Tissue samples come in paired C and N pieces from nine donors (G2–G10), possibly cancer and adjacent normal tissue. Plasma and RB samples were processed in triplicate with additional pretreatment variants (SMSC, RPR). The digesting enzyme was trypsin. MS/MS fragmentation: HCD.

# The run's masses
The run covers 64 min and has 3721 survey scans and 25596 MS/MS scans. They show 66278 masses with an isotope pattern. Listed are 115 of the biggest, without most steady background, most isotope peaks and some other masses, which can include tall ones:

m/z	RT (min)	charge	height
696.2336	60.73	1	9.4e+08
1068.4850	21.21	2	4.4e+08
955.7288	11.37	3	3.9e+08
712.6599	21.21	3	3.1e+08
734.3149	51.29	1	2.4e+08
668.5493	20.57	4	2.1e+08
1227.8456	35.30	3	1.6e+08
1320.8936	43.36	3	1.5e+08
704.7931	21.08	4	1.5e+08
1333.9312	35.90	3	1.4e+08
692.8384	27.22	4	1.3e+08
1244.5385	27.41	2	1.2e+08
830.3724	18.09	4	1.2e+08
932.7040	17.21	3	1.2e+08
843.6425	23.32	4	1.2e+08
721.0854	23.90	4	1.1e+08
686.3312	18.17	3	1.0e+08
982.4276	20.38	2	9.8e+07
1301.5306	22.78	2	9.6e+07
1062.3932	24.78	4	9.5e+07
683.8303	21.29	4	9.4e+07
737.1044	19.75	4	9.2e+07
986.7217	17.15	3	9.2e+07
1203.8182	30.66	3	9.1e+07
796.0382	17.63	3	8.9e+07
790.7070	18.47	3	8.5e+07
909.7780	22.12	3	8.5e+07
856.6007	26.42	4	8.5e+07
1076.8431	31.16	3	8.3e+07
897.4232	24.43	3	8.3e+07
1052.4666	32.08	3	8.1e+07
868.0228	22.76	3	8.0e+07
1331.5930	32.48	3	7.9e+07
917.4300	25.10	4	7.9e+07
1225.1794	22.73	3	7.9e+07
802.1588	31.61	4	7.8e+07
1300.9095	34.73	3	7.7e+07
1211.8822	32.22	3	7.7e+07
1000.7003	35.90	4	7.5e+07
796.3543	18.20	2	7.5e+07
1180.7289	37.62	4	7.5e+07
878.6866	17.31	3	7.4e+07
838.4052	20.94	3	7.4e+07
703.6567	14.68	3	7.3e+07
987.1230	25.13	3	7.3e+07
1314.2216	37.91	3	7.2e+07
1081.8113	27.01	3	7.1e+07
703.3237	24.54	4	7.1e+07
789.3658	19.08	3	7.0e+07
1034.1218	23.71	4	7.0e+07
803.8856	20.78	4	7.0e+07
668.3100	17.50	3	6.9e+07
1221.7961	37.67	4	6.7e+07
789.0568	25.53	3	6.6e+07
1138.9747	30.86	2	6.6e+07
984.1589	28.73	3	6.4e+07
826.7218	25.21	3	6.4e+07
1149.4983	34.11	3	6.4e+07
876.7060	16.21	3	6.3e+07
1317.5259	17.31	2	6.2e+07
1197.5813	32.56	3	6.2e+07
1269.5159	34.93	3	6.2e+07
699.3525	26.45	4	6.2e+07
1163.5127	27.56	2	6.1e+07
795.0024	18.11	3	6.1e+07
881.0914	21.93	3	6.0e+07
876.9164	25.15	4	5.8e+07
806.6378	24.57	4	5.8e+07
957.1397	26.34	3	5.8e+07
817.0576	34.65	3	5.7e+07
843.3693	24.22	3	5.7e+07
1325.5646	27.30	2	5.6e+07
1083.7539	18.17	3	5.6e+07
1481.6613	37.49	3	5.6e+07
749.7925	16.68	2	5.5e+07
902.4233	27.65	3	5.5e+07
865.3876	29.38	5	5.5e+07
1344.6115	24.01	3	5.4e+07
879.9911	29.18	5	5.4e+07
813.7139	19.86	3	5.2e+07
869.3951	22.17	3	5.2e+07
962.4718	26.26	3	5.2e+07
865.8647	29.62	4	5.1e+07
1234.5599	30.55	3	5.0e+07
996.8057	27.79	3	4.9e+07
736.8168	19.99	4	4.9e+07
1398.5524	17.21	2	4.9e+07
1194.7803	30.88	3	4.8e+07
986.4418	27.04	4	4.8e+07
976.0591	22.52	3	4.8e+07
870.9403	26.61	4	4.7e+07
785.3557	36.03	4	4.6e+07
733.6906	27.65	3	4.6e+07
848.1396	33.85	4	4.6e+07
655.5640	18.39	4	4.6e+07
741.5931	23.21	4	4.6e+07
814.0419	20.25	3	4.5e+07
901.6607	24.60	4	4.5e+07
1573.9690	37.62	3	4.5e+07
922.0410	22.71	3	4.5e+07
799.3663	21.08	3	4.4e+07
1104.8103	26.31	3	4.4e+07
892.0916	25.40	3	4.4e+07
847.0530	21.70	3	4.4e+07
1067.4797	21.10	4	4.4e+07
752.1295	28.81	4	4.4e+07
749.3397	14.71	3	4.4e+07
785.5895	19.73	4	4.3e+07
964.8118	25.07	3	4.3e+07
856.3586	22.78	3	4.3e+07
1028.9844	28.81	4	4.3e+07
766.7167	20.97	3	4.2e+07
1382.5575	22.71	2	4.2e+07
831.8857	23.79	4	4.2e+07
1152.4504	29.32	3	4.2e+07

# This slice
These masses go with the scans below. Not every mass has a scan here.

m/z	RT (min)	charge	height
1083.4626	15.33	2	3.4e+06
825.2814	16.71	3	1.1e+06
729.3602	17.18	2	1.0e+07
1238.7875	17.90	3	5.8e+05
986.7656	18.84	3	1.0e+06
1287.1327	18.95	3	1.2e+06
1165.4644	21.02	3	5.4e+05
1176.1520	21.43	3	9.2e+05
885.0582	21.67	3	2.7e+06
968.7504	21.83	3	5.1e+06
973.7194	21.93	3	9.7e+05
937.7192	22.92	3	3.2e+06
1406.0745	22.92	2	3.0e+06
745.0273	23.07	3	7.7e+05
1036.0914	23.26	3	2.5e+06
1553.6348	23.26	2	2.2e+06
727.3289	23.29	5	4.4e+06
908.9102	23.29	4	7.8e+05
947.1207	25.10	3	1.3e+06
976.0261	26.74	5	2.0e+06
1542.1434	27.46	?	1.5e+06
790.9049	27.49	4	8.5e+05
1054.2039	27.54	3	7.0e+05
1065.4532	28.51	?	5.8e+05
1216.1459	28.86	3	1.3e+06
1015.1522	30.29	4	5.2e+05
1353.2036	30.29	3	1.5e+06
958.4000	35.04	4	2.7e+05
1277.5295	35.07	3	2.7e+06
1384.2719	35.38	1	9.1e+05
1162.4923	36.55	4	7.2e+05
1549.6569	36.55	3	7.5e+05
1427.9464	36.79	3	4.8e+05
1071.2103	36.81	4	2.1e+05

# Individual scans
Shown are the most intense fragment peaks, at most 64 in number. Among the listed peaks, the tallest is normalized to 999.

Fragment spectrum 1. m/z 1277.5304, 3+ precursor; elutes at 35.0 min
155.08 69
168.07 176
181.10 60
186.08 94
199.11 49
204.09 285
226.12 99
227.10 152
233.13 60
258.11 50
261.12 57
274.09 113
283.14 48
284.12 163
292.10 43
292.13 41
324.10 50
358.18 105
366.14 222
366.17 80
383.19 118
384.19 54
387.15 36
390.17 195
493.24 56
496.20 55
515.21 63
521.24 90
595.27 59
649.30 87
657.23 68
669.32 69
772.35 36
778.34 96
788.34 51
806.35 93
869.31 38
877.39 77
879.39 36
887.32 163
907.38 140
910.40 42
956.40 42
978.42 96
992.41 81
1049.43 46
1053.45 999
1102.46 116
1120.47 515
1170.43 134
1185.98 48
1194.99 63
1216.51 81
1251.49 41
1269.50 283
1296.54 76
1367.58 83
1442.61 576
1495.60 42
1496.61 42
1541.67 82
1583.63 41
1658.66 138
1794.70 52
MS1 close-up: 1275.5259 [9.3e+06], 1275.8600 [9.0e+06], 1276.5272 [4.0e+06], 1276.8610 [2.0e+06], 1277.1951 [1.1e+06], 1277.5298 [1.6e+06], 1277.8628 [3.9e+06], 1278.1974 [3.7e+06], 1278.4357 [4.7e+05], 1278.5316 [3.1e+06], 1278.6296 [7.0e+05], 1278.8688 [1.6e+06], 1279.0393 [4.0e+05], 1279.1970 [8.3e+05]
Proposed sequence: YC(+57.02)PQGTVADGAPSGTGDC(+57.02)PDPGEVPEYPPYYQEEAG (0.90)
Fragment ions: 155.08 int. PG | 199.11 int. PE-28 | 226.12 int. PQ | 227.10 int. PE | 233.13 int. YP-28 | 258.11 y3-18 | 261.12 int. YP | 283.14 int. PQG | 284.12 int. PGE | 292.13 int. YQ | 324.10 b2 | 358.18 int. YPP | 383.19 int. PGEV | 384.19 int. PQGT | 387.15 y4-18 | 390.17 int. PEY | 496.20 int. PDPGE | 515.21 y5-18 | 521.24 int. YPPY | 595.27 int. PDPGEV | 649.30 int. PPYYQ | 778.34 int. PPYYQE | 788.34 b7-18 | 806.35 b7 | 877.39 b8 | 956.40 y8 | 992.41 b9 | 1049.43 b10 | 1053.45 y9 | 1102.46 b11-18 | 1120.47 b11 | 1216.51 y10 | 1442.61 y12 | 1541.67 y13 | 1794.70 b18

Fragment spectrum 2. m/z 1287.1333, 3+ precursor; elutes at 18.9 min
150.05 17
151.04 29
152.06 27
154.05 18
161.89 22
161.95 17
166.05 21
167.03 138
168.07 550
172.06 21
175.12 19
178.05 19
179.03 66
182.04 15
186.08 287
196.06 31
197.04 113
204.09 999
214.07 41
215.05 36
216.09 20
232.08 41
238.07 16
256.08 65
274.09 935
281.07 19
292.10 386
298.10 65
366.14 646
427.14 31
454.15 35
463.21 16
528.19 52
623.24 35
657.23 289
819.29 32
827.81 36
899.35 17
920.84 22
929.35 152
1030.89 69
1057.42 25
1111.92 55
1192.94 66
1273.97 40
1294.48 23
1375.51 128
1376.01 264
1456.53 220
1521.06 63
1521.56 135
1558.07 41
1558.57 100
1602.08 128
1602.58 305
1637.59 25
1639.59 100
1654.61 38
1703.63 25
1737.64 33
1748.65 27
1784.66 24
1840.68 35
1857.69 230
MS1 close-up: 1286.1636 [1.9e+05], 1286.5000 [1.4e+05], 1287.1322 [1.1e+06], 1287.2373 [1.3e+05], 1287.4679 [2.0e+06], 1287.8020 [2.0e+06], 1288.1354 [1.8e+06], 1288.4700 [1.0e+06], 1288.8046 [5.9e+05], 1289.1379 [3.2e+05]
Proposed sequence: C(+57.02)HEGN(+2204.77)GTFEC(+57.02)GAC(+57.02)R (0.90)
Fragment ions: 168.07 ox HexNAc-2H2O | 175.12 y1 | 186.08 ox HexNAc-H2O | 204.09 ox HexNAc | 214.07 b3^2 | 274.09 ox NeuAc-H2O | 292.10 ox NeuAc | 298.10 b2 | 366.14 ox HexHexNAc | 427.14 b3 | 463.21 y4 | 528.19 ox Hex2HexNAc | 623.24 y5 | 657.23 ox HexHexNAcNeuAc | 827.81 Y0^2 | 899.35 y7 | 929.35 Y1^2 | 1030.89 Y2^2 | 1057.42 y9 | 1111.92 Y3^2 | 1192.94 Y4^2 | 1273.97 Y5^2 | 1654.61 Y0 | 1857.69 Y1

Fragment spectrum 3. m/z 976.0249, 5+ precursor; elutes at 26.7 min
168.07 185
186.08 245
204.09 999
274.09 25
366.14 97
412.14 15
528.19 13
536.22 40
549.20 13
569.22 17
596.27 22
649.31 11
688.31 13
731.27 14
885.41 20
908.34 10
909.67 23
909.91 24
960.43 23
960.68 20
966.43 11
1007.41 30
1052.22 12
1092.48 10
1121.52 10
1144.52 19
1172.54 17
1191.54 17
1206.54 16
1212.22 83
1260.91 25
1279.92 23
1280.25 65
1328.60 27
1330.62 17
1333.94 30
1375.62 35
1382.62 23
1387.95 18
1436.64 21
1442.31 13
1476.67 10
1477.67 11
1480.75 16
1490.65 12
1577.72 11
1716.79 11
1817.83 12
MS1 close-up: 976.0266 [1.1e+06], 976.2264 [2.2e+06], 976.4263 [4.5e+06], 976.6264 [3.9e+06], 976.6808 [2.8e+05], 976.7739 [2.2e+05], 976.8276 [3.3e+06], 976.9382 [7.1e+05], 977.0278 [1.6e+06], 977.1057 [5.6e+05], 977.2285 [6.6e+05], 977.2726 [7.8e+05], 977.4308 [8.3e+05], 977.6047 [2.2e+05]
Proposed sequence: NC(+57.02)HHSGSQVPLIHC(+57.02)NLTTPSPQNISNC(+57.02)R carrying about 1648 Da of N-glycan of unsettled composition (0.90)
Fragment ions: 168.07 ox HexNAc-2H2O | 186.08 ox HexNAc-H2O | 204.09 ox HexNAc | 366.14 ox HexHexNAc | 412.14 b3 | 528.19 ox Hex2HexNAc | 536.22 y4 | 549.20 b4 | 649.31 y5 | 908.34 b8 | 1007.41 b9 | 1144.52 Y1^3 | 1172.54 y10 | 1212.22 Y2^3 | 1260.91 Y2+Fuc^3 | 1330.62 b12 | 1817.83 Y2^2

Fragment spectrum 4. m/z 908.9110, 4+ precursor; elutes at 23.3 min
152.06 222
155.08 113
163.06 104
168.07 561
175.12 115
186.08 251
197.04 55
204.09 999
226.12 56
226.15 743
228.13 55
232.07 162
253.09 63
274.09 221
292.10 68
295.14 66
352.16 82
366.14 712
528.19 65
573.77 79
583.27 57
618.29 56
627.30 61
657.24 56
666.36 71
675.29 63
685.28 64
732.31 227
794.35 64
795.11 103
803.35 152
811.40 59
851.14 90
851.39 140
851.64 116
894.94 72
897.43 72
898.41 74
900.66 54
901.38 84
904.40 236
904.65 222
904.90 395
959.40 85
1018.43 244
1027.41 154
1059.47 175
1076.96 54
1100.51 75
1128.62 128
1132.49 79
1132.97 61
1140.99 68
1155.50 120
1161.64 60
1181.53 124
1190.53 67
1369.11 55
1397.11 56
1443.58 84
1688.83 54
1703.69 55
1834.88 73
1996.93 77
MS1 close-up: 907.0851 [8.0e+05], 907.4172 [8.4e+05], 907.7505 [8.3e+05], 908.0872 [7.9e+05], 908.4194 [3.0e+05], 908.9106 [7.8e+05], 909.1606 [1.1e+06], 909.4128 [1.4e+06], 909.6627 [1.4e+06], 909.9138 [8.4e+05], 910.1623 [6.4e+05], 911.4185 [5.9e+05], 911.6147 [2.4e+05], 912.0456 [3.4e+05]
Proposed sequence: C(+57.02)APKPGASAGPSTAVQVHDVC(+57.02)VC(+57.02)QHNTAGPNC(+57.02)ER (0.99)
Fragment ions: 175.12 y1 | 226.12 int. PGA | 232.07 b2 | 352.16 int. VHD | 583.27 b13-17^2 | 618.29 b14-18^2 | 627.30 b14^2 | 675.29 y5 | 685.28 y17^3 | 732.31 y6 | 803.35 y7 | 851.14 y32^4 | 851.39 y32^4 13C | 851.64 y32^4 13C2 | 897.43 b10 | 901.38 y15^2 | 904.40 y8 | 904.65 precursor-17^4 | 904.90 precursor-17^4 13C | 1018.43 y9 | 1027.41 y17^2 | 1059.47 y30^3 | 1076.96 y18^2 | 1132.49 y19-17^2 | 1140.99 y19^2 | 1155.50 y10 | 1190.53 y20^2 | 1397.11 y25^2 | 1443.58 y12

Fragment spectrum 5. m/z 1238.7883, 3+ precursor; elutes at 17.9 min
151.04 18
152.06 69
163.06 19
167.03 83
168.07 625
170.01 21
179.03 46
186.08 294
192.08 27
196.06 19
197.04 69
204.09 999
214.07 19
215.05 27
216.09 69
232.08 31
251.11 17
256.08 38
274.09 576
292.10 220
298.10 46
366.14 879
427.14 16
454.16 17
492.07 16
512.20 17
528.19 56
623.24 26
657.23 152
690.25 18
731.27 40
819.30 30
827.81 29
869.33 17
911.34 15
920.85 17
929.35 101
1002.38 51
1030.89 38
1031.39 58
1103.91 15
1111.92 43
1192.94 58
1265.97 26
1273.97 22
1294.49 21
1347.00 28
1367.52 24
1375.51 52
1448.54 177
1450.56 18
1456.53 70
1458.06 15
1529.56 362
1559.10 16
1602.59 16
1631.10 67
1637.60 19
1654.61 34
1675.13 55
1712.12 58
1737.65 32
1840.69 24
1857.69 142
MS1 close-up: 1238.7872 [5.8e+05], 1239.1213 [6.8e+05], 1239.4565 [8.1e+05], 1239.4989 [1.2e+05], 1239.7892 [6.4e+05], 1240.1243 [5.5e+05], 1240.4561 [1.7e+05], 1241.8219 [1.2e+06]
Proposed sequence: C(+57.02)HEGN(+2059.73)GTFEC(+57.02)GAC(+57.02)R (0.90)
Fragment ions: 168.07 ox HexNAc-2H2O | 186.08 ox HexNAc-H2O | 204.09 ox HexNAc | 214.07 b3^2 | 274.09 ox NeuAc-H2O | 292.10 ox NeuAc | 298.10 b2 | 366.14 ox HexHexNAc | 427.14 b3 | 512.20 ox HexHexNAcFuc | 528.19 ox Hex2HexNAc | 623.24 y5 | 657.23 ox HexHexNAcNeuAc | 827.81 Y0^2 | 929.35 Y1^2 | 1002.38 Y1+Fuc^2 | 1030.89 Y2^2 | 1031.39 Y2^2 13C | 1103.91 Y2+Fuc^2 | 1111.92 Y3^2 | 1192.94 Y4^2 | 1273.97 Y5^2 | 1654.61 Y0 | 1857.69 Y1

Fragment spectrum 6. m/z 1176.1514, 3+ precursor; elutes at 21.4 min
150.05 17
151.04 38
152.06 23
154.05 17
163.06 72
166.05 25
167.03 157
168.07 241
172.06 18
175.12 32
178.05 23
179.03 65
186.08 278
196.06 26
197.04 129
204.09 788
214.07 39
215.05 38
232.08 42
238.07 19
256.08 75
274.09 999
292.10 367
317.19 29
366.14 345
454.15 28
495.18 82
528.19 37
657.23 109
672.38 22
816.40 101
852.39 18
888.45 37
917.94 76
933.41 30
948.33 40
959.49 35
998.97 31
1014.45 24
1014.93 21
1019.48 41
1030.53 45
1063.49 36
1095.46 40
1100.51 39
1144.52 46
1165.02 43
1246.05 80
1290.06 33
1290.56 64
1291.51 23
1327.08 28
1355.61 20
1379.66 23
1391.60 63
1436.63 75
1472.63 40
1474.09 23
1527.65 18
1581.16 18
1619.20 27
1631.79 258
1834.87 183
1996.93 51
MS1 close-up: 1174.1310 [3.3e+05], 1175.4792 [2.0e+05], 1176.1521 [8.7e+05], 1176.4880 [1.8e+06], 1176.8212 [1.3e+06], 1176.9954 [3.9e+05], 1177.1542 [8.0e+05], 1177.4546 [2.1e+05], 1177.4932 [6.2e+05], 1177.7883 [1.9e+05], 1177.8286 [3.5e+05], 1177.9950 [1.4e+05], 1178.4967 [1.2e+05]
Proposed sequence: GQDSTIAASEQQVAAR and O-linked sugar of composition HexNAc2Hex2NeuAc4 (+1894.646 Da), position not fixed by the fragments (0.90)
Fragment ions: 168.07 ox HexNAc-2H2O | 175.12 y1 | 186.08 ox HexNAc-H2O | 204.09 ox HexNAc | 274.09 ox NeuAc-H2O | 292.10 ox NeuAc | 317.19 y3 | 366.14 ox HexHexNAc | 528.19 ox Hex2HexNAc | 657.23 ox HexHexNAcNeuAc | 672.38 y6 | 816.40 Y0^2 | 888.45 y8 | 917.94 Y1^2 | 959.49 y9 | 1030.53 y10 | 1631.79 Y0 | 1834.87 Y1

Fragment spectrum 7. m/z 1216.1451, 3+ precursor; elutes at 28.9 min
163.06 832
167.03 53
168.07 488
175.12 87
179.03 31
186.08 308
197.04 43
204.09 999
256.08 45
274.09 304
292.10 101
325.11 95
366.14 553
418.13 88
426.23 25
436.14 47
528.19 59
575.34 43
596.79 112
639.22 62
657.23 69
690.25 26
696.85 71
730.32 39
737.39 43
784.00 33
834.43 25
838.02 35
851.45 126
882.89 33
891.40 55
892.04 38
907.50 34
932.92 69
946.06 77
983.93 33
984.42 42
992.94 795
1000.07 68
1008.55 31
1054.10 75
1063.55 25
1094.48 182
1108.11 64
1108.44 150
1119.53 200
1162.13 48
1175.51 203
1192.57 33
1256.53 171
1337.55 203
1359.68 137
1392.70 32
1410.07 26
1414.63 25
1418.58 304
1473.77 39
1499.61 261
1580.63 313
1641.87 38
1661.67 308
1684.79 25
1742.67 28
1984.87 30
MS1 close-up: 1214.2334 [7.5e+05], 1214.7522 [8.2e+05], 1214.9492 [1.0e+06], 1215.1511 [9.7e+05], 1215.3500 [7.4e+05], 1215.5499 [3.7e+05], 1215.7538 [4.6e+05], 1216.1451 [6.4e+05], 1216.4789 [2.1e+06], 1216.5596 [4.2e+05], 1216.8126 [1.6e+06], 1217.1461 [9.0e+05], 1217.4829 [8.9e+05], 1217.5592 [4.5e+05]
Proposed sequence: C(+57.02)NDTVPEDFEPFRR carrying about 1865 Da of N-glycan of unsettled composition (0.90)
Fragment ions: 168.07 ox HexNAc-2H2O | 175.12 y1 | 186.08 ox HexNAc-H2O | 204.09 ox HexNAc | 366.14 ox HexHexNAc | 426.23 y6^2 | 528.19 ox Hex2HexNAc | 575.34 y4 | 596.79 y9^2 | 696.85 y11^2 | 784.00 Y3^3 | 834.43 y6-17 | 838.02 Y4^3 | 851.45 y6 | 891.40 Y0^2 | 892.04 Y5^3 | 992.94 Y1^2 | 1094.48 Y2^2 | 1175.51 Y3^2 | 1192.57 y9 | 1256.53 Y4^2 | 1337.55 Y5^2 | 1392.70 y11 | 1984.87 Y1

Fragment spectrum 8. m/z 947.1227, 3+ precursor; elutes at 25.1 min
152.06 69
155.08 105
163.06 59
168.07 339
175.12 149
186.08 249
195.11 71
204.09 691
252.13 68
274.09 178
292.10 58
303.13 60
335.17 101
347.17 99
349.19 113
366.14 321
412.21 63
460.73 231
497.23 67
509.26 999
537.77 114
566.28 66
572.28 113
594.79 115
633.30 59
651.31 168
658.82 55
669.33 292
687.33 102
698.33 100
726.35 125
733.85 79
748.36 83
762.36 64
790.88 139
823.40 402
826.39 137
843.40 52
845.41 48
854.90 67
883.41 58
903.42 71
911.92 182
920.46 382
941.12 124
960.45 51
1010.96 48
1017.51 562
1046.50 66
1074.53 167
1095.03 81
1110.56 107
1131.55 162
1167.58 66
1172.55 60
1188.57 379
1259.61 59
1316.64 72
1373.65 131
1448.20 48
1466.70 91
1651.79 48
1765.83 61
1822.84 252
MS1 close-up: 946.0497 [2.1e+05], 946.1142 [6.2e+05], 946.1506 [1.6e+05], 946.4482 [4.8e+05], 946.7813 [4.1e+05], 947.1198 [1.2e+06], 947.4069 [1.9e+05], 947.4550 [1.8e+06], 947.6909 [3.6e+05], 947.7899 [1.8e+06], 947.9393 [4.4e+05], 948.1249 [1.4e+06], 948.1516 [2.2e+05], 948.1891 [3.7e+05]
Proposed sequence: STGGPPPGPPPPAGGGGGAGGAGGGPPPGPPGAGDR (0.99)
Fragment ions: 155.08 int. GP | 175.12 y1 | 195.11 int. PP | 252.13 int. GPP | 303.13 b4 | 335.17 y7^2 | 347.17 y3 | 349.19 int. GPPP | 412.21 y9^2 | 460.73 y10^2 | 497.23 b6 | 509.26 y11^2 | 537.77 y12^2 | 566.28 y13^2 | 572.28 y6 | 594.79 y14^2 | 633.30 b8-18 | 651.31 b8 | 658.82 y16^2 | 669.33 y7 | 687.33 y17^2 | 726.35 y8 | 748.36 b9 | 823.40 y9 | 845.41 b10 | 903.42 y10-17 | 920.46 y10 | 941.12 precursor-18^3 | 1017.51 y11 | 1046.50 y27^2 | 1074.53 y12 | 1095.03 y28^2 | 1110.56 b13 | 1131.55 y13 | 1167.58 b14 | 1188.57 y14 | 1259.61 y15 | 1316.64 y16 | 1373.65 y17 | 1466.70 b19 | 1651.79 b22 | 1765.83 b24 | 1822.84 b25

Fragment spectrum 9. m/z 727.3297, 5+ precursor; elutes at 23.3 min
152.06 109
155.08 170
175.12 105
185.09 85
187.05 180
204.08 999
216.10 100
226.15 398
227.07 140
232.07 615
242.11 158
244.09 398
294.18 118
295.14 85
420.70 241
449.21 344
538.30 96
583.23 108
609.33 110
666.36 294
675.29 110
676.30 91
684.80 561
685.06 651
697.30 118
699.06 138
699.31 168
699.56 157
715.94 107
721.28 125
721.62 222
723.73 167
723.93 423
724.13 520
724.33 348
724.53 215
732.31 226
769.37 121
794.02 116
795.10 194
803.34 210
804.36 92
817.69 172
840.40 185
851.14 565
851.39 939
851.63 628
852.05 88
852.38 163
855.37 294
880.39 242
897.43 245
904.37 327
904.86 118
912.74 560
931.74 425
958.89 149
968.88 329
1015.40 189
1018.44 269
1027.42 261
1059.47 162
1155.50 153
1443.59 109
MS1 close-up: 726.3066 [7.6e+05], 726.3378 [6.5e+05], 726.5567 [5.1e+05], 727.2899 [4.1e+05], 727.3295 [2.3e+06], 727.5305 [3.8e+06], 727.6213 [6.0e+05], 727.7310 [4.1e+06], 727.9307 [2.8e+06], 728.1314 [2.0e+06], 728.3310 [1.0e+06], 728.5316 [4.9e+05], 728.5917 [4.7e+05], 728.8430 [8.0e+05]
Same neutral mass as scan 4, at another charge and at about the same time. Shared peaks include scan 4's y1, y5, y6, y9, y10, y12, y17^2 and y30^3.
Proposed sequence: C(+57.02)APKPGASAGPSTAVQVHDVC(+57.02)VC(+57.02)QHNTAGPNC(+57.02)ER (0.99)
Fragment ions: 155.08 int. PG | 175.12 y1 | 185.09 int. PS | 204.08 a2 | 216.10 int. NT | 226.15 int. PK | 232.07 b2 | 242.11 int. GPS | 420.70 b9^2 | 449.21 b10^2 | 538.30 int. PKPGAS | 675.29 y5 | 723.73 precursor-18^5 | 723.93 precursor-17^5 | 724.13 precursor-17^5 13C | 724.33 precursor-17^5 13C2 | 724.53 precursor-17^5 13C3 | 732.31 y6 | 769.37 b8 | 794.02 y20^3 | 817.69 y21^3 | 840.40 b9 | 880.39 y23^3 | 897.43 b10 | 912.74 y24^3 | 931.74 y25^3 | 958.89 y16^2 | 1018.44 y9 | 1027.42 y17^2 | 1059.47 y30^3 | 1155.50 y10 | 1443.59 y12

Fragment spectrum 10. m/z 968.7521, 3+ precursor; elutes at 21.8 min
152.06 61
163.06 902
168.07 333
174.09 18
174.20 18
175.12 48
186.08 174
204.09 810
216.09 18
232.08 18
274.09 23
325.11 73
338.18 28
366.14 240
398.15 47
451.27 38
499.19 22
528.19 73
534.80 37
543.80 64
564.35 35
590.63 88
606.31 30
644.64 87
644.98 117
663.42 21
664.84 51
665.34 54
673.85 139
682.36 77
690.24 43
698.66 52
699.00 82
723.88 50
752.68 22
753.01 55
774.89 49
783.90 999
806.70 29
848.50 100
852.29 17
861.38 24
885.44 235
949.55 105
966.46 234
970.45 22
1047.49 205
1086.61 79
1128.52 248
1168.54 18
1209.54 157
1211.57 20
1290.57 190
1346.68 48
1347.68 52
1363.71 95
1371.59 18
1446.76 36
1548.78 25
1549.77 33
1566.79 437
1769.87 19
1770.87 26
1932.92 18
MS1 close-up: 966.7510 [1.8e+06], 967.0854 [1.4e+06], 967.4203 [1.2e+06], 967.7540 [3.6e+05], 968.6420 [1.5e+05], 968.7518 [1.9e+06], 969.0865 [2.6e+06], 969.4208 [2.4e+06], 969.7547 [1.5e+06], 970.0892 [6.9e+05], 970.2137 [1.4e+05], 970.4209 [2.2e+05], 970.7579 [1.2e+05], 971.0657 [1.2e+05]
Proposed sequence: YN(+1540.53)HTGQVIIYR (0.90)
Fragment ions: 168.07 ox HexNAc-2H2O | 175.12 y1 | 186.08 ox HexNAc-H2O | 204.09 ox HexNAc | 338.18 y2 | 366.14 ox HexHexNAc | 398.15 b3-17 | 451.27 y3 | 499.19 b4-17 | 528.19 ox Hex2HexNAc | 534.80 y9-18^2 | 543.80 y9^2 | 564.35 y4 | 590.63 Y2^3 | 644.64 Y3^3 | 644.98 Y3^3 13C | 663.42 y5 | 682.36 Y0^2 | 698.66 Y4^3 | 699.00 Y4^3 13C | 752.68 Y5^3 | 753.01 Y5^3 13C | 783.90 Y1^2 | 848.50 y7 | 885.44 Y2^2 | 949.55 y8 | 966.46 Y3^2 | 1047.49 Y4^2 | 1086.61 y9 | 1128.52 Y5^2 | 1363.71 Y0 | 1566.79 Y1 | 1769.87 Y2 | 1770.87 Y2 13C

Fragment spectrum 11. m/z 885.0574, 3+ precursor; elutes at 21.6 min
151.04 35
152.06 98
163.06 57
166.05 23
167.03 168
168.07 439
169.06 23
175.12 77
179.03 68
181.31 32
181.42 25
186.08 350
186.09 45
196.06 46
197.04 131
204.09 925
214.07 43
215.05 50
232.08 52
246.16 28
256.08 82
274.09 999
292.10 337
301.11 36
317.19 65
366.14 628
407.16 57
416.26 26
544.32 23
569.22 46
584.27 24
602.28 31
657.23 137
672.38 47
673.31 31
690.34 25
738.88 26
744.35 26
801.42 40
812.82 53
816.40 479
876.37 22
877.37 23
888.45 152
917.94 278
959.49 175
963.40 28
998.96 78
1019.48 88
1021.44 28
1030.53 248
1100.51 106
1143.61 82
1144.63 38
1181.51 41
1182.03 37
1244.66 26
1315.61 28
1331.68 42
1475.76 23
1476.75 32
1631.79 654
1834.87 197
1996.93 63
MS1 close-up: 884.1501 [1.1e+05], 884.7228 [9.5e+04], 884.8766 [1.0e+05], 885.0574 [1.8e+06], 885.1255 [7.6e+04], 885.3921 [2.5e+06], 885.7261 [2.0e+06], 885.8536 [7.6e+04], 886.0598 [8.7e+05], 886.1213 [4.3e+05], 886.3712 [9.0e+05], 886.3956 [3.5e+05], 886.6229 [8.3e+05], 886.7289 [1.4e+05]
Proposed sequence: GQDSTIAASEQQVAAR with O-linked sugar of composition HexNAc2Hex2NeuAc1 (+1021.360 Da); the site is not settled (0.90)
Fragment ions: 168.07 ox HexNAc-2H2O | 169.06 b2-17 | 175.12 y1 | 186.08 ox HexNAc-H2O | 186.09 b2 | 204.09 ox HexNAc | 246.16 y2 | 274.09 ox NeuAc-H2O | 292.10 ox NeuAc | 301.11 b3 | 317.19 y3 | 366.14 ox HexHexNAc | 416.26 y4 | 544.32 y5 | 584.27 b6-18 | 602.28 b6 | 657.23 ox HexHexNAcNeuAc | 672.38 y6 | 673.31 b7 | 744.35 b8 | 801.42 y7 | 816.40 Y0^2 | 888.45 y8 | 917.94 Y1^2 | 959.49 y9 | 1030.53 y10 | 1143.61 y11 | 1244.66 y12 | 1315.61 b13 | 1331.68 y13 | 1631.79 Y0 | 1834.87 Y1

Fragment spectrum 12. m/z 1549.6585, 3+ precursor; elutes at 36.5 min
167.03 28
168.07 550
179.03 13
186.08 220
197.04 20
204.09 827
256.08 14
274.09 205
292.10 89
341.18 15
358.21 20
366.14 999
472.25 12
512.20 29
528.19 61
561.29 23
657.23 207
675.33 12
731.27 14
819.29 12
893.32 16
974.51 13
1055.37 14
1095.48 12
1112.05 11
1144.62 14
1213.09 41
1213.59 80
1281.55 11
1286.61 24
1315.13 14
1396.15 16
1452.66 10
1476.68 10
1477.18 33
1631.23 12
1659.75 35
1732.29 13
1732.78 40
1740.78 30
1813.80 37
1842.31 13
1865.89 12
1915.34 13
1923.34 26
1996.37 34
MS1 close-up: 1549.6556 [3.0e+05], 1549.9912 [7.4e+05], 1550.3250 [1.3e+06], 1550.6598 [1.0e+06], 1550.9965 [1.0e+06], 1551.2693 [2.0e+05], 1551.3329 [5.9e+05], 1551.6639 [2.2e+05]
Proposed sequence: VMYTTQGGGEAWGISVLNPN(+2424.87)K (0.90)
Fragment ions: 168.07 ox HexNAc-2H2O | 186.08 ox HexNAc-H2O | 204.09 ox HexNAc | 274.09 ox NeuAc-H2O | 292.10 ox NeuAc | 341.18 y3-17 | 358.21 y3 | 366.14 ox HexHexNAc | 472.25 y4 | 512.20 ox HexHexNAcFuc | 528.19 ox Hex2HexNAc | 657.23 ox HexHexNAcNeuAc | 1095.48 b11 | 1213.09 Y1^2 | 1213.59 Y1^2 13C | 1281.55 b12 | 1476.68 Y4^2 | 1477.18 Y4^2 13C

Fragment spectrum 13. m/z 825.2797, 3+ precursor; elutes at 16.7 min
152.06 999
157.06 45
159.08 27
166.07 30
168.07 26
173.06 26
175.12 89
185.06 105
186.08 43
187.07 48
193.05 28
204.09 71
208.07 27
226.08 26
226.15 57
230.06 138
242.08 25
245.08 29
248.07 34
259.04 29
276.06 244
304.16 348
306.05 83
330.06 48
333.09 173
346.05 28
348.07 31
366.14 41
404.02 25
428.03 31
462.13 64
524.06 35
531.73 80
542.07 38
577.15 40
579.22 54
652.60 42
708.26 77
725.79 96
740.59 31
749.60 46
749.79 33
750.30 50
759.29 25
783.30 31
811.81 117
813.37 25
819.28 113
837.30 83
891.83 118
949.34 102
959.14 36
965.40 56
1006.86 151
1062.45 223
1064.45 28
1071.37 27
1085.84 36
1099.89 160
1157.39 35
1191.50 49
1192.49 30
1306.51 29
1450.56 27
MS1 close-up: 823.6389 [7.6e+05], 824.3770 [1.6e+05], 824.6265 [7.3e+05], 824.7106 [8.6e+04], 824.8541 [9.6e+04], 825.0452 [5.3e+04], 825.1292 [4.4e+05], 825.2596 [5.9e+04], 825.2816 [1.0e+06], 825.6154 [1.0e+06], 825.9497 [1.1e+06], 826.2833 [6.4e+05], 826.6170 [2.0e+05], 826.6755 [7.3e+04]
Proposed sequence: C(+57.02)DGEDDC(+57.02)GDGSDEPKEEC(+57.02)DER (0.99)
Fragment ions: 159.08 int. GE-28 | 173.06 int. DG | 175.12 y1 | 187.07 int. GE | 226.15 int. PK | 245.08 int. ED | 248.07 a2 | 276.06 b2 | 304.16 y2 | 333.09 b3 | 462.13 b4 | 531.73 y8^2 | 577.15 b5 | 579.22 y4 | 708.26 y5 | 725.79 y12^2 | 759.29 int. PKEEC(+57.02)D | 783.30 y13^2 | 811.81 y14^2 | 837.30 y6 | 891.83 y15^2 | 949.34 y16^2 | 965.40 y7 | 1006.86 y17^2 | 1062.45 y8 | 1071.37 y18^2 | 1085.84 b19^2 | 1099.89 y19^2 | 1157.39 y20^2 | 1191.50 y9 | 1450.56 y12

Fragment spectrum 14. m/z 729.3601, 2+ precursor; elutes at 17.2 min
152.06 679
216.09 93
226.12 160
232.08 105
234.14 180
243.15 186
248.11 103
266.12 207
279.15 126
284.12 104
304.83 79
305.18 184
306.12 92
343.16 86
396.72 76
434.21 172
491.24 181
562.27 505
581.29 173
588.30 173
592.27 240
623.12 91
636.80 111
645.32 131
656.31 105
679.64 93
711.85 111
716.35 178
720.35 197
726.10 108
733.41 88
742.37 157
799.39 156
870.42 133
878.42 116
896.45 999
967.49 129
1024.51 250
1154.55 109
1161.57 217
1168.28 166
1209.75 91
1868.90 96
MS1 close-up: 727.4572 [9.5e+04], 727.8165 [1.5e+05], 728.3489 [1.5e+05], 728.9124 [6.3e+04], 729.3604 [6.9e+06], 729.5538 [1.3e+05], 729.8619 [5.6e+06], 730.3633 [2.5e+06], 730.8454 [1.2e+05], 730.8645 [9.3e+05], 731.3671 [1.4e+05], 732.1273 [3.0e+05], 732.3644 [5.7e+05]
Proposed sequence: APQHGAPGPGPADASK (0.99)
Fragment ions: 226.12 int. PQ | 234.14 y2 | 266.12 int. QH | 279.15 b3-18 | 284.12 int. PAD | 305.18 y3 | 434.21 b4 | 491.24 b5 | 562.27 b6 | 581.29 y13^2 | 588.30 y6 | 636.80 y14-17^2 | 645.32 y7 | 656.31 b15^2 | 716.35 b8 | 720.35 precursor-18^2 | 742.37 y8 | 799.39 y9 | 870.42 b10 | 896.45 y10 | 1024.51 y12 | 1161.57 y13

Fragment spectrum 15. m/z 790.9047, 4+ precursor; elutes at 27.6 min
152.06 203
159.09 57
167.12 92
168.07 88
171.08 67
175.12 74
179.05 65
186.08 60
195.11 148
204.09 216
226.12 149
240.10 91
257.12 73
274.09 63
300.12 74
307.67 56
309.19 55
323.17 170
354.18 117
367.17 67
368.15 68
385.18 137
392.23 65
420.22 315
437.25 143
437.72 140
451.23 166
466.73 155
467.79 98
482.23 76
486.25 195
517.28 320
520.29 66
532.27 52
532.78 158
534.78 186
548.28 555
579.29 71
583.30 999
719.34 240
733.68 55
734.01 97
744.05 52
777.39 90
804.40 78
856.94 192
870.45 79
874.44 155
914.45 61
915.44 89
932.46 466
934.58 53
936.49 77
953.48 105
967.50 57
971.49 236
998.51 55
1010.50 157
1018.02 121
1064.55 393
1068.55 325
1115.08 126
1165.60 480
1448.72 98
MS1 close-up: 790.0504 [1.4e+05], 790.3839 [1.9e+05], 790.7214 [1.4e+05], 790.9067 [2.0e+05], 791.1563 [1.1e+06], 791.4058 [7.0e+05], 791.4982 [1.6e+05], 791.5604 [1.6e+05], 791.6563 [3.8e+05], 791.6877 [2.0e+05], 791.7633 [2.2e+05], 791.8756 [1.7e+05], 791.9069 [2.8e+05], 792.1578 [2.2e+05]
Proposed sequence: QQQPPPQQPPPPQPPPQQPPPPPSYSPAR (0.99)
Fragment ions: 167.12 int. PP-28 | 175.12 y1 | 195.11 int. PP | 226.12 int. QP | 240.10 b2-17 | 257.12 b2 | 323.17 int. QPP | 354.18 int. QQP | 367.17 b3-18 | 368.15 b3-17 | 385.18 b3 | 420.22 int. QPPP | 437.72 y8^2 | 451.23 int. QQPP | 482.23 b4 | 486.25 y9^2 | 517.28 int. PPPPQ | 534.78 y10^2 | 548.28 int. PPPQQ | 579.29 b5 | 583.30 y11^2 | 777.39 y7 | 804.40 b7 | 856.94 y16^2 | 874.44 y8 | 914.45 b8-18 | 915.44 b8-17 | 932.46 b8 | 953.48 y9-18 | 971.49 y9 | 1018.02 y19^2 | 1068.55 y10 | 1115.08 y21^2 | 1165.60 y11 | 1448.72 b13

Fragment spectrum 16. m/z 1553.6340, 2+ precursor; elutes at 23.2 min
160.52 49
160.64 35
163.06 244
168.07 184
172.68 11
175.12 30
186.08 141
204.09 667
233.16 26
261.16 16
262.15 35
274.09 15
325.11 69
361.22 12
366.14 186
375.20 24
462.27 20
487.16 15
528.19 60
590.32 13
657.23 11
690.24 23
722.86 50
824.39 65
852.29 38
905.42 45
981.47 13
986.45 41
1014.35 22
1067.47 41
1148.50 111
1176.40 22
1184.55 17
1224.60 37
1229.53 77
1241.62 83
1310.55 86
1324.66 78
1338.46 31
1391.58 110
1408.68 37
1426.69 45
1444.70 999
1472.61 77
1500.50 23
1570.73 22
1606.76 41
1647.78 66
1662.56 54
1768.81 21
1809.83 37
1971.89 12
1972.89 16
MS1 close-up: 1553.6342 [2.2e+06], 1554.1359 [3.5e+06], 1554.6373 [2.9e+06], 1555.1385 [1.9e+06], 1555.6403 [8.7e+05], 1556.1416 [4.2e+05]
Proposed sequence: FINYN(+1864.63)QTVSR (0.90)
Fragment ions: 168.07 ox HexNAc-2H2O | 175.12 y1 | 186.08 ox HexNAc-H2O | 204.09 ox HexNAc | 233.16 a2 | 261.16 b2 | 262.15 y2 | 361.22 y3 | 366.14 ox HexHexNAc | 375.20 b3 | 462.27 y4 | 528.19 ox Hex2HexNAc | 590.32 y5 | 722.86 Y1^2 | 824.39 Y2^2 | 905.42 Y3^2 | 981.47 y8 | 986.45 Y4^2 | 1067.47 Y5^2 | 1241.62 Y0 | 1444.70 Y1 | 1647.78 Y2 | 1809.83 Y3 | 1971.89 Y4 | 1972.89 Y4 13C

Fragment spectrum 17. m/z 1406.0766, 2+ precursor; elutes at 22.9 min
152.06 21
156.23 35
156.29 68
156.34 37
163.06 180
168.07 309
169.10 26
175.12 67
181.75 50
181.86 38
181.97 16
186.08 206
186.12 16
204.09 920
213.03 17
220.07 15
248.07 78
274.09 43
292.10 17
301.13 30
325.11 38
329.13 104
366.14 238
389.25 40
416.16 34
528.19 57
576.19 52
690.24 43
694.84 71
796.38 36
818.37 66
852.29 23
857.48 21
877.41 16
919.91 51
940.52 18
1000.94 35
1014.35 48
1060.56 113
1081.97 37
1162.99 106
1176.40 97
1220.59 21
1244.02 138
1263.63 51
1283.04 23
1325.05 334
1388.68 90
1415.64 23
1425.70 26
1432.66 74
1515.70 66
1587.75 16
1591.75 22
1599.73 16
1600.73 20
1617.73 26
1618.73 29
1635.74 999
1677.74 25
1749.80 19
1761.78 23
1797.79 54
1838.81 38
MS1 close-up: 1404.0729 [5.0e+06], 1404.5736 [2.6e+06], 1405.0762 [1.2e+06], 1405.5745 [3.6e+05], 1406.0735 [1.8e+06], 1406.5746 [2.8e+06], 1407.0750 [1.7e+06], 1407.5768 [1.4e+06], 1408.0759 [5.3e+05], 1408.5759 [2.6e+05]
Proposed sequence: SC(+57.02)PAC(+57.02)PGSNITIR, glycosylated (about 1378 Da of glycan, composition uncertain) (0.90)
Fragment ions: 168.07 ox HexNAc-2H2O | 169.10 int. PA | 175.12 y1 | 186.08 ox HexNAc-H2O | 204.09 ox HexNAc | 220.07 a2 | 248.07 b2 | 329.13 int. C(+57.02)PA | 366.14 ox HexHexNAc | 389.25 y3 | 416.16 b4 | 528.19 ox Hex2HexNAc | 576.19 b5 | 818.37 Y1^2 | 857.48 y8 | 919.91 Y2^2 | 1000.94 Y3^2 | 1081.97 Y4^2 | 1162.99 Y5^2 | 1432.66 Y0 | 1635.74 Y1 | 1838.81 Y2

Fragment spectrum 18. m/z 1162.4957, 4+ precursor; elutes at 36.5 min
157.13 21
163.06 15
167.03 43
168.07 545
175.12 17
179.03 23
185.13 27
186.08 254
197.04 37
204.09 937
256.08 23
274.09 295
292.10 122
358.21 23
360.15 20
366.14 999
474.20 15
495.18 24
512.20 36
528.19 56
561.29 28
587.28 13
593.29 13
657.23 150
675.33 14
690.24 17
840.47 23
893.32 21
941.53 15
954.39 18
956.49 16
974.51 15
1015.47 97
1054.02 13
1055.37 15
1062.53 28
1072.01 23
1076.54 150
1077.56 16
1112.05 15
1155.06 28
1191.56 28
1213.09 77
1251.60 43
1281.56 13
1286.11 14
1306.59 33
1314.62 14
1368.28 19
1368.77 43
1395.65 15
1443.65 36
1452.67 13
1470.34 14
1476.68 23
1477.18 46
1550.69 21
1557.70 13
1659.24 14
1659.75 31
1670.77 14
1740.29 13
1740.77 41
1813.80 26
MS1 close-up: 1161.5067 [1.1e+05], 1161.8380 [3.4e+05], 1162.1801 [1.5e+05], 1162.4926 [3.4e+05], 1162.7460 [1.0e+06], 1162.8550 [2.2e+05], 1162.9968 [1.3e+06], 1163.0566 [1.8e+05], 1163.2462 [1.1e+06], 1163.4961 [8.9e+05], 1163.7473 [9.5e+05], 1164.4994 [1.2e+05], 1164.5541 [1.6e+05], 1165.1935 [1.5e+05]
Proposed sequence: no confident match

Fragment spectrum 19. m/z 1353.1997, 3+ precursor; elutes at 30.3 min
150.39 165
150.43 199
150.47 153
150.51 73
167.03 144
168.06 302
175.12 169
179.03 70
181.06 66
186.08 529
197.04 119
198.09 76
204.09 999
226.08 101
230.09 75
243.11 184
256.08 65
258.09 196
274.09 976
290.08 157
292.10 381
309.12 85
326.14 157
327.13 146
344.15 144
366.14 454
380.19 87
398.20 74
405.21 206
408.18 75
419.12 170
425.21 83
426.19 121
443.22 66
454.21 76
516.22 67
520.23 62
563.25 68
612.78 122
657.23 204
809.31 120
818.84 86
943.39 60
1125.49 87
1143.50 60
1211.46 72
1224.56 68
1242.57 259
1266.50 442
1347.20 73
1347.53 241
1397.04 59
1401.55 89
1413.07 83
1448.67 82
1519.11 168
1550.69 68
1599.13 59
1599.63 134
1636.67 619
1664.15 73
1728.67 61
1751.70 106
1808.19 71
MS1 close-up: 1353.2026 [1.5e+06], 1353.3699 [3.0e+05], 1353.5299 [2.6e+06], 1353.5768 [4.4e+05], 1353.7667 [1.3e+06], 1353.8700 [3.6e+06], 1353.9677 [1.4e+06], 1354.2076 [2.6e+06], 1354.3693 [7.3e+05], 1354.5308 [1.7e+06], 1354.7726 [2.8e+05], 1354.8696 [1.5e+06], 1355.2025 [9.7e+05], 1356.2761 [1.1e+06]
Proposed sequence: QNTVC(+57.02)EEC(+57.02)PDGTYSDEANHVDPC(+57.02)LPC(+57.02)TVC(+57.02)EDTER (0.90)
Fragment ions: 175.12 y1 | 226.08 b2-17 | 243.11 b2 | 326.14 b3-18 | 327.13 b3-17 | 344.15 b3 | 405.21 y3 | 419.12 int. C(+57.02)EE | 425.21 b4-18 | 426.19 b4-17 | 443.22 b4 | 520.23 y4 | 809.31 y6 | 818.84 y13^2 | 1211.46 b21^2 | 1266.50 y10 | 1347.20 precursor-18^3 | 1347.53 precursor-17^3 | 1413.07 y24^2 | 1519.11 y26^2 | 1599.13 y27^2 | 1599.63 y27^2 13C | 1636.67 y13 | 1751.70 y14 | 1808.19 y30^2

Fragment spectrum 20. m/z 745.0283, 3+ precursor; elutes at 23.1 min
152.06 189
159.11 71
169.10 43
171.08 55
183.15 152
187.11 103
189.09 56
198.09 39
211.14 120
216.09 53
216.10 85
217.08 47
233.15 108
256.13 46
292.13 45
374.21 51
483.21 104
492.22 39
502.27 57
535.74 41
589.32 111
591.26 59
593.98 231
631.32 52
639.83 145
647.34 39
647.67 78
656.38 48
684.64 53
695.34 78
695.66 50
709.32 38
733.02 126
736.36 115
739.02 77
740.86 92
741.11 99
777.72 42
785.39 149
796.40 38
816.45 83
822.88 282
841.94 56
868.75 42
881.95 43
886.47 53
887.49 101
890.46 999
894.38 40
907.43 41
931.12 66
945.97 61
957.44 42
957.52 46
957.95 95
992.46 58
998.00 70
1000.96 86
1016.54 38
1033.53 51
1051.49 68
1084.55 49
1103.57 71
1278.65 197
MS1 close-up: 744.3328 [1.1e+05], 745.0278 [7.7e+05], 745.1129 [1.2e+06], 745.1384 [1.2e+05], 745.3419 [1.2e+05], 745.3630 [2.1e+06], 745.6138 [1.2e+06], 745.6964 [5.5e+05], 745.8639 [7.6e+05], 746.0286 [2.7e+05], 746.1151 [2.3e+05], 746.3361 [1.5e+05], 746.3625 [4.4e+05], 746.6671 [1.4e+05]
Proposed sequence: GSSGGSGAKPSDAASEAARPATSTL (0.90)
Fragment ions: 233.15 y2 | 589.32 y6 | 709.32 b17^2 | 739.02 precursor-18^3 | 816.45 y8 | 822.88 b19^2 | 887.49 y9 | 957.44 b22^2 | 957.95 b22^2 13C | 992.46 b23-17^2 | 1000.96 b23^2 | 1016.54 y10 | 1051.49 b24^2 | 1103.57 y11

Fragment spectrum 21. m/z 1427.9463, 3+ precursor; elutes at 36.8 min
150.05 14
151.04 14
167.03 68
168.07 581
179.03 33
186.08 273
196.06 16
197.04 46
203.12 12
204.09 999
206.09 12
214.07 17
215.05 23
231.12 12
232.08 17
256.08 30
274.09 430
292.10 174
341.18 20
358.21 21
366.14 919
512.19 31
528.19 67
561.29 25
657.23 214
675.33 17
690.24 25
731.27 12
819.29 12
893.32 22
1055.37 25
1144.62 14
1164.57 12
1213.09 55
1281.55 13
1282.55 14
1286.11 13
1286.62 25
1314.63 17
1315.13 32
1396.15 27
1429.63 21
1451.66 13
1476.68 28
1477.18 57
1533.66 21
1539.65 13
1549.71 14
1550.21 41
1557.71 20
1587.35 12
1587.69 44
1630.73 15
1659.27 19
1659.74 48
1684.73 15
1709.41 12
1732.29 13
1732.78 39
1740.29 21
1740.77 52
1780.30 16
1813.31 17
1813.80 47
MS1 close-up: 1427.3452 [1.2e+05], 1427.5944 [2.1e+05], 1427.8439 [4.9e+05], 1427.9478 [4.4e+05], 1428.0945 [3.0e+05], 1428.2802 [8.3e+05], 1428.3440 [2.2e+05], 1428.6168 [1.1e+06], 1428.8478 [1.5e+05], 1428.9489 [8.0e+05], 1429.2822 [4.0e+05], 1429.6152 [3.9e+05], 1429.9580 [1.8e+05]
Proposed sequence: VMYTTQGGGEAWGISVLNPN(+2059.73)K (0.90)
Fragment ions: 168.07 ox HexNAc-2H2O | 186.08 ox HexNAc-H2O | 203.12 a2 | 204.09 ox HexNAc | 231.12 b2 | 274.09 ox NeuAc-H2O | 292.10 ox NeuAc | 341.18 y3-17 | 358.21 y3 | 366.14 ox HexHexNAc | 512.19 ox HexHexNAcFuc | 528.19 ox Hex2HexNAc | 657.23 ox HexHexNAcNeuAc | 1213.09 Y1^2 | 1281.55 b12 | 1282.55 b12 13C | 1286.11 Y1+Fuc^2 | 1286.62 Y1+Fuc^2 13C | 1314.63 Y2^2 | 1315.13 Y2^2 13C | 1451.66 b14 | 1476.68 Y4^2 | 1477.18 Y4^2 13C | 1557.71 Y5^2

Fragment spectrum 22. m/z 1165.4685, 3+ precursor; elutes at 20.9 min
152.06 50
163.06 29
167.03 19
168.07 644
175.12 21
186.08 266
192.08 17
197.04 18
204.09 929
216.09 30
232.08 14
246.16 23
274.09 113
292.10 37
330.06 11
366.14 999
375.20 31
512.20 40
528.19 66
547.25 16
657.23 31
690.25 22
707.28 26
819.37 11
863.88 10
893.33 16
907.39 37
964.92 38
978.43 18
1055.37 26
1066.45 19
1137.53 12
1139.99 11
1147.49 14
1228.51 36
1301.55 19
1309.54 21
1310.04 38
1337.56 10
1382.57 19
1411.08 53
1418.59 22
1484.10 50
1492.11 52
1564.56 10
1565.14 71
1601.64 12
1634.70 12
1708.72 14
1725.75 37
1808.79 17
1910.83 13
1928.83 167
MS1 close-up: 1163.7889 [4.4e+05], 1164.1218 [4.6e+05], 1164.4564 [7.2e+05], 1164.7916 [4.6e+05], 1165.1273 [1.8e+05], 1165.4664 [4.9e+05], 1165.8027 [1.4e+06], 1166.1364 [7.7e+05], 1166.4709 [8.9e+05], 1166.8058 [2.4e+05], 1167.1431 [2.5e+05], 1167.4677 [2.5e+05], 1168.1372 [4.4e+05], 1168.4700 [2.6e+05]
Proposed sequence: LTSC(+57.02)ATNASIC(+57.02)GDEAR plus an N-glycan near 1769 Da; its composition is open (0.90)
Fragment ions: 168.07 ox HexNAc-2H2O | 175.12 y1 | 186.08 ox HexNAc-H2O | 204.09 ox HexNAc | 246.16 y2 | 366.14 ox HexHexNAc | 375.20 y3 | 512.20 ox HexHexNAcFuc | 528.19 ox Hex2HexNAc | 547.25 y5 | 690.25 y6-17 | 707.28 y6 | 819.37 b8 | 907.39 y8 | 964.92 Y1^2 | 978.43 y9 | 1066.45 Y2^2 | 1147.49 Y3^2 | 1228.51 Y4^2 | 1309.54 Y5^2 | 1310.04 Y5^2 13C | 1725.75 Y0 | 1928.83 Y1

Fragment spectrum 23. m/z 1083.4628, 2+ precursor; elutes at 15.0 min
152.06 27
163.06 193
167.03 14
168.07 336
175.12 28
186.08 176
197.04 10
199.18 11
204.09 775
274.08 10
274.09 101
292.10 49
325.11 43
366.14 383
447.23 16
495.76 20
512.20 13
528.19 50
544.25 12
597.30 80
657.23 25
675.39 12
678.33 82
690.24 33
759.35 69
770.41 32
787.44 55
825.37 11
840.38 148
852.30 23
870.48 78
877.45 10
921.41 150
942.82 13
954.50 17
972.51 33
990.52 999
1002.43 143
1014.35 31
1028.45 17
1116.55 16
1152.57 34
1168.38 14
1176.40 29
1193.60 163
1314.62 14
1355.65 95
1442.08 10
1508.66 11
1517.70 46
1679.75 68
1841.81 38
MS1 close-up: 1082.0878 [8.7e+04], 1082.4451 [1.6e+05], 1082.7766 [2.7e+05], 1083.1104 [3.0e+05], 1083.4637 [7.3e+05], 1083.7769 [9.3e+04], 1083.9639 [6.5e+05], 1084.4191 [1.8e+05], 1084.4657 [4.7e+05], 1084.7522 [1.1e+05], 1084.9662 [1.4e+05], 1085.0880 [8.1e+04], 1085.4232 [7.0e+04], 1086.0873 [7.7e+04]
Proposed sequence: LLNGSQR plus an N-glycan near 1378 Da; its composition is open (0.90)
Fragment ions: 168.07 ox HexNAc-2H2O | 175.12 y1 | 186.08 ox HexNAc-H2O | 199.18 a2 | 204.09 ox HexNAc | 366.14 ox HexHexNAc | 447.23 y4 | 495.76 Y1^2 | 528.19 ox Hex2HexNAc | 544.25 y5-17 | 597.30 Y2^2 | 678.33 Y3^2 | 759.35 Y4^2 | 787.44 Y0 | 840.38 Y5^2 | 990.52 Y1 | 1193.60 Y2 | 1355.65 Y3 | 1517.70 Y4 | 1679.75 Y5

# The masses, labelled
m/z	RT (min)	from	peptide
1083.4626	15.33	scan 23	LLNGSQR plus an N-glycan near 1378 Da; its composition is open
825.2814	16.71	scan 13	C(+57.02)DGEDDC(+57.02)GDGSDEPKEEC(+57.02)DER
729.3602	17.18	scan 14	APQHGAPGPGPADASK
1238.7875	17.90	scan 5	C(+57.02)HEGN(+2059.73)GTFEC(+57.02)GAC(+57.02)R
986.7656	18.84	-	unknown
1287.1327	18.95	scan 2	C(+57.02)HEGN(+2204.77)GTFEC(+57.02)GAC(+57.02)R
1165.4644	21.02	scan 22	LTSC(+57.02)ATNASIC(+57.02)GDEAR, glycosylated (about 1769 Da of glycan, composition uncertain)
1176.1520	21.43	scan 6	GQDSTIAASEQQVAAR and O-linked sugar of composition HexNAc2Hex2NeuAc4 (+1894.646 Da), position not fixed by the fragments
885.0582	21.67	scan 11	GQDSTIAASEQQVAAR + O-linked sugar of composition HexNAc2Hex2NeuAc1 (+1021.360 Da) (site open)
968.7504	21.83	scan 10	YN(+1540.53)HTGQVIIYR
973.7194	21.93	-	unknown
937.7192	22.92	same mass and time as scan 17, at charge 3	SC(+57.02)PAC(+57.02)PGSNITIR carrying about 1378 Da of N-glycan of unsettled composition
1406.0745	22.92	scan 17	SC(+57.02)PAC(+57.02)PGSNITIR plus an N-glycan near 1378 Da; its composition is open
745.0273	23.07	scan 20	GSSGGSGAKPSDAASEAARPATSTL
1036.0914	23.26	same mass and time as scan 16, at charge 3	FINYN(+1864.63)QTVSR
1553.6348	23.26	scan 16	FINYN(+1864.63)QTVSR
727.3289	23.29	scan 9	C(+57.02)APKPGASAGPSTAVQVHDVC(+57.02)VC(+57.02)QHNTAGPNC(+57.02)ER
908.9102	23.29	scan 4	C(+57.02)APKPGASAGPSTAVQVHDVC(+57.02)VC(+57.02)QHNTAGPNC(+57.02)ER
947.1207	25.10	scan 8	STGGPPPGPPPPAGGGGGAGGAGGGPPPGPPGAGDR
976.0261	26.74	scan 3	NC(+57.02)HHSGSQVPLIHC(+57.02)NLTTPSPQNISNC(+57.02)R, glycosylated (about 1648 Da of glycan, composition uncertain)
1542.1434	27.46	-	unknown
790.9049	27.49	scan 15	QQQPPPQQPPPPQPPPQQPPPPPSYSPAR
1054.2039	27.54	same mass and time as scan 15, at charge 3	QQQPPPQQPPPPQPPPQQPPPPPSYSPAR
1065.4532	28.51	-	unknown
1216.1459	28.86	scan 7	C(+57.02)NDTVPEDFEPFRR, glycosylated (about 1865 Da of glycan, composition uncertain)
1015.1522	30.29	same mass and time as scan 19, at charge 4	QNTVC(+57.02)EEC(+57.02)PDGTYSDEANHVDPC(+57.02)LPC(+57.02)TVC(+57.02)EDTER
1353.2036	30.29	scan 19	QNTVC(+57.02)EEC(+57.02)PDGTYSDEANHVDPC(+57.02)LPC(+57.02)TVC(+57.02)EDTER
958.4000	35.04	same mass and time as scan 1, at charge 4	YC(+57.02)PQGTVADGAPSGTGDC(+57.02)PDPGEVPEYPPYYQEEAG
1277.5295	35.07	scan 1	YC(+57.02)PQGTVADGAPSGTGDC(+57.02)PDPGEVPEYPPYYQEEAG
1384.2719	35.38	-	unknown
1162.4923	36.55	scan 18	unknown
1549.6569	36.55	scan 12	VMYTTQGGGEAWGISVLNPN(+2424.87)K
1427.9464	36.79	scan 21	VMYTTQGGGEAWGISVLNPN(+2059.73)K
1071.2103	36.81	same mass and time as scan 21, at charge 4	VMYTTQGGGEAWGISVLNPN(+2059.73)K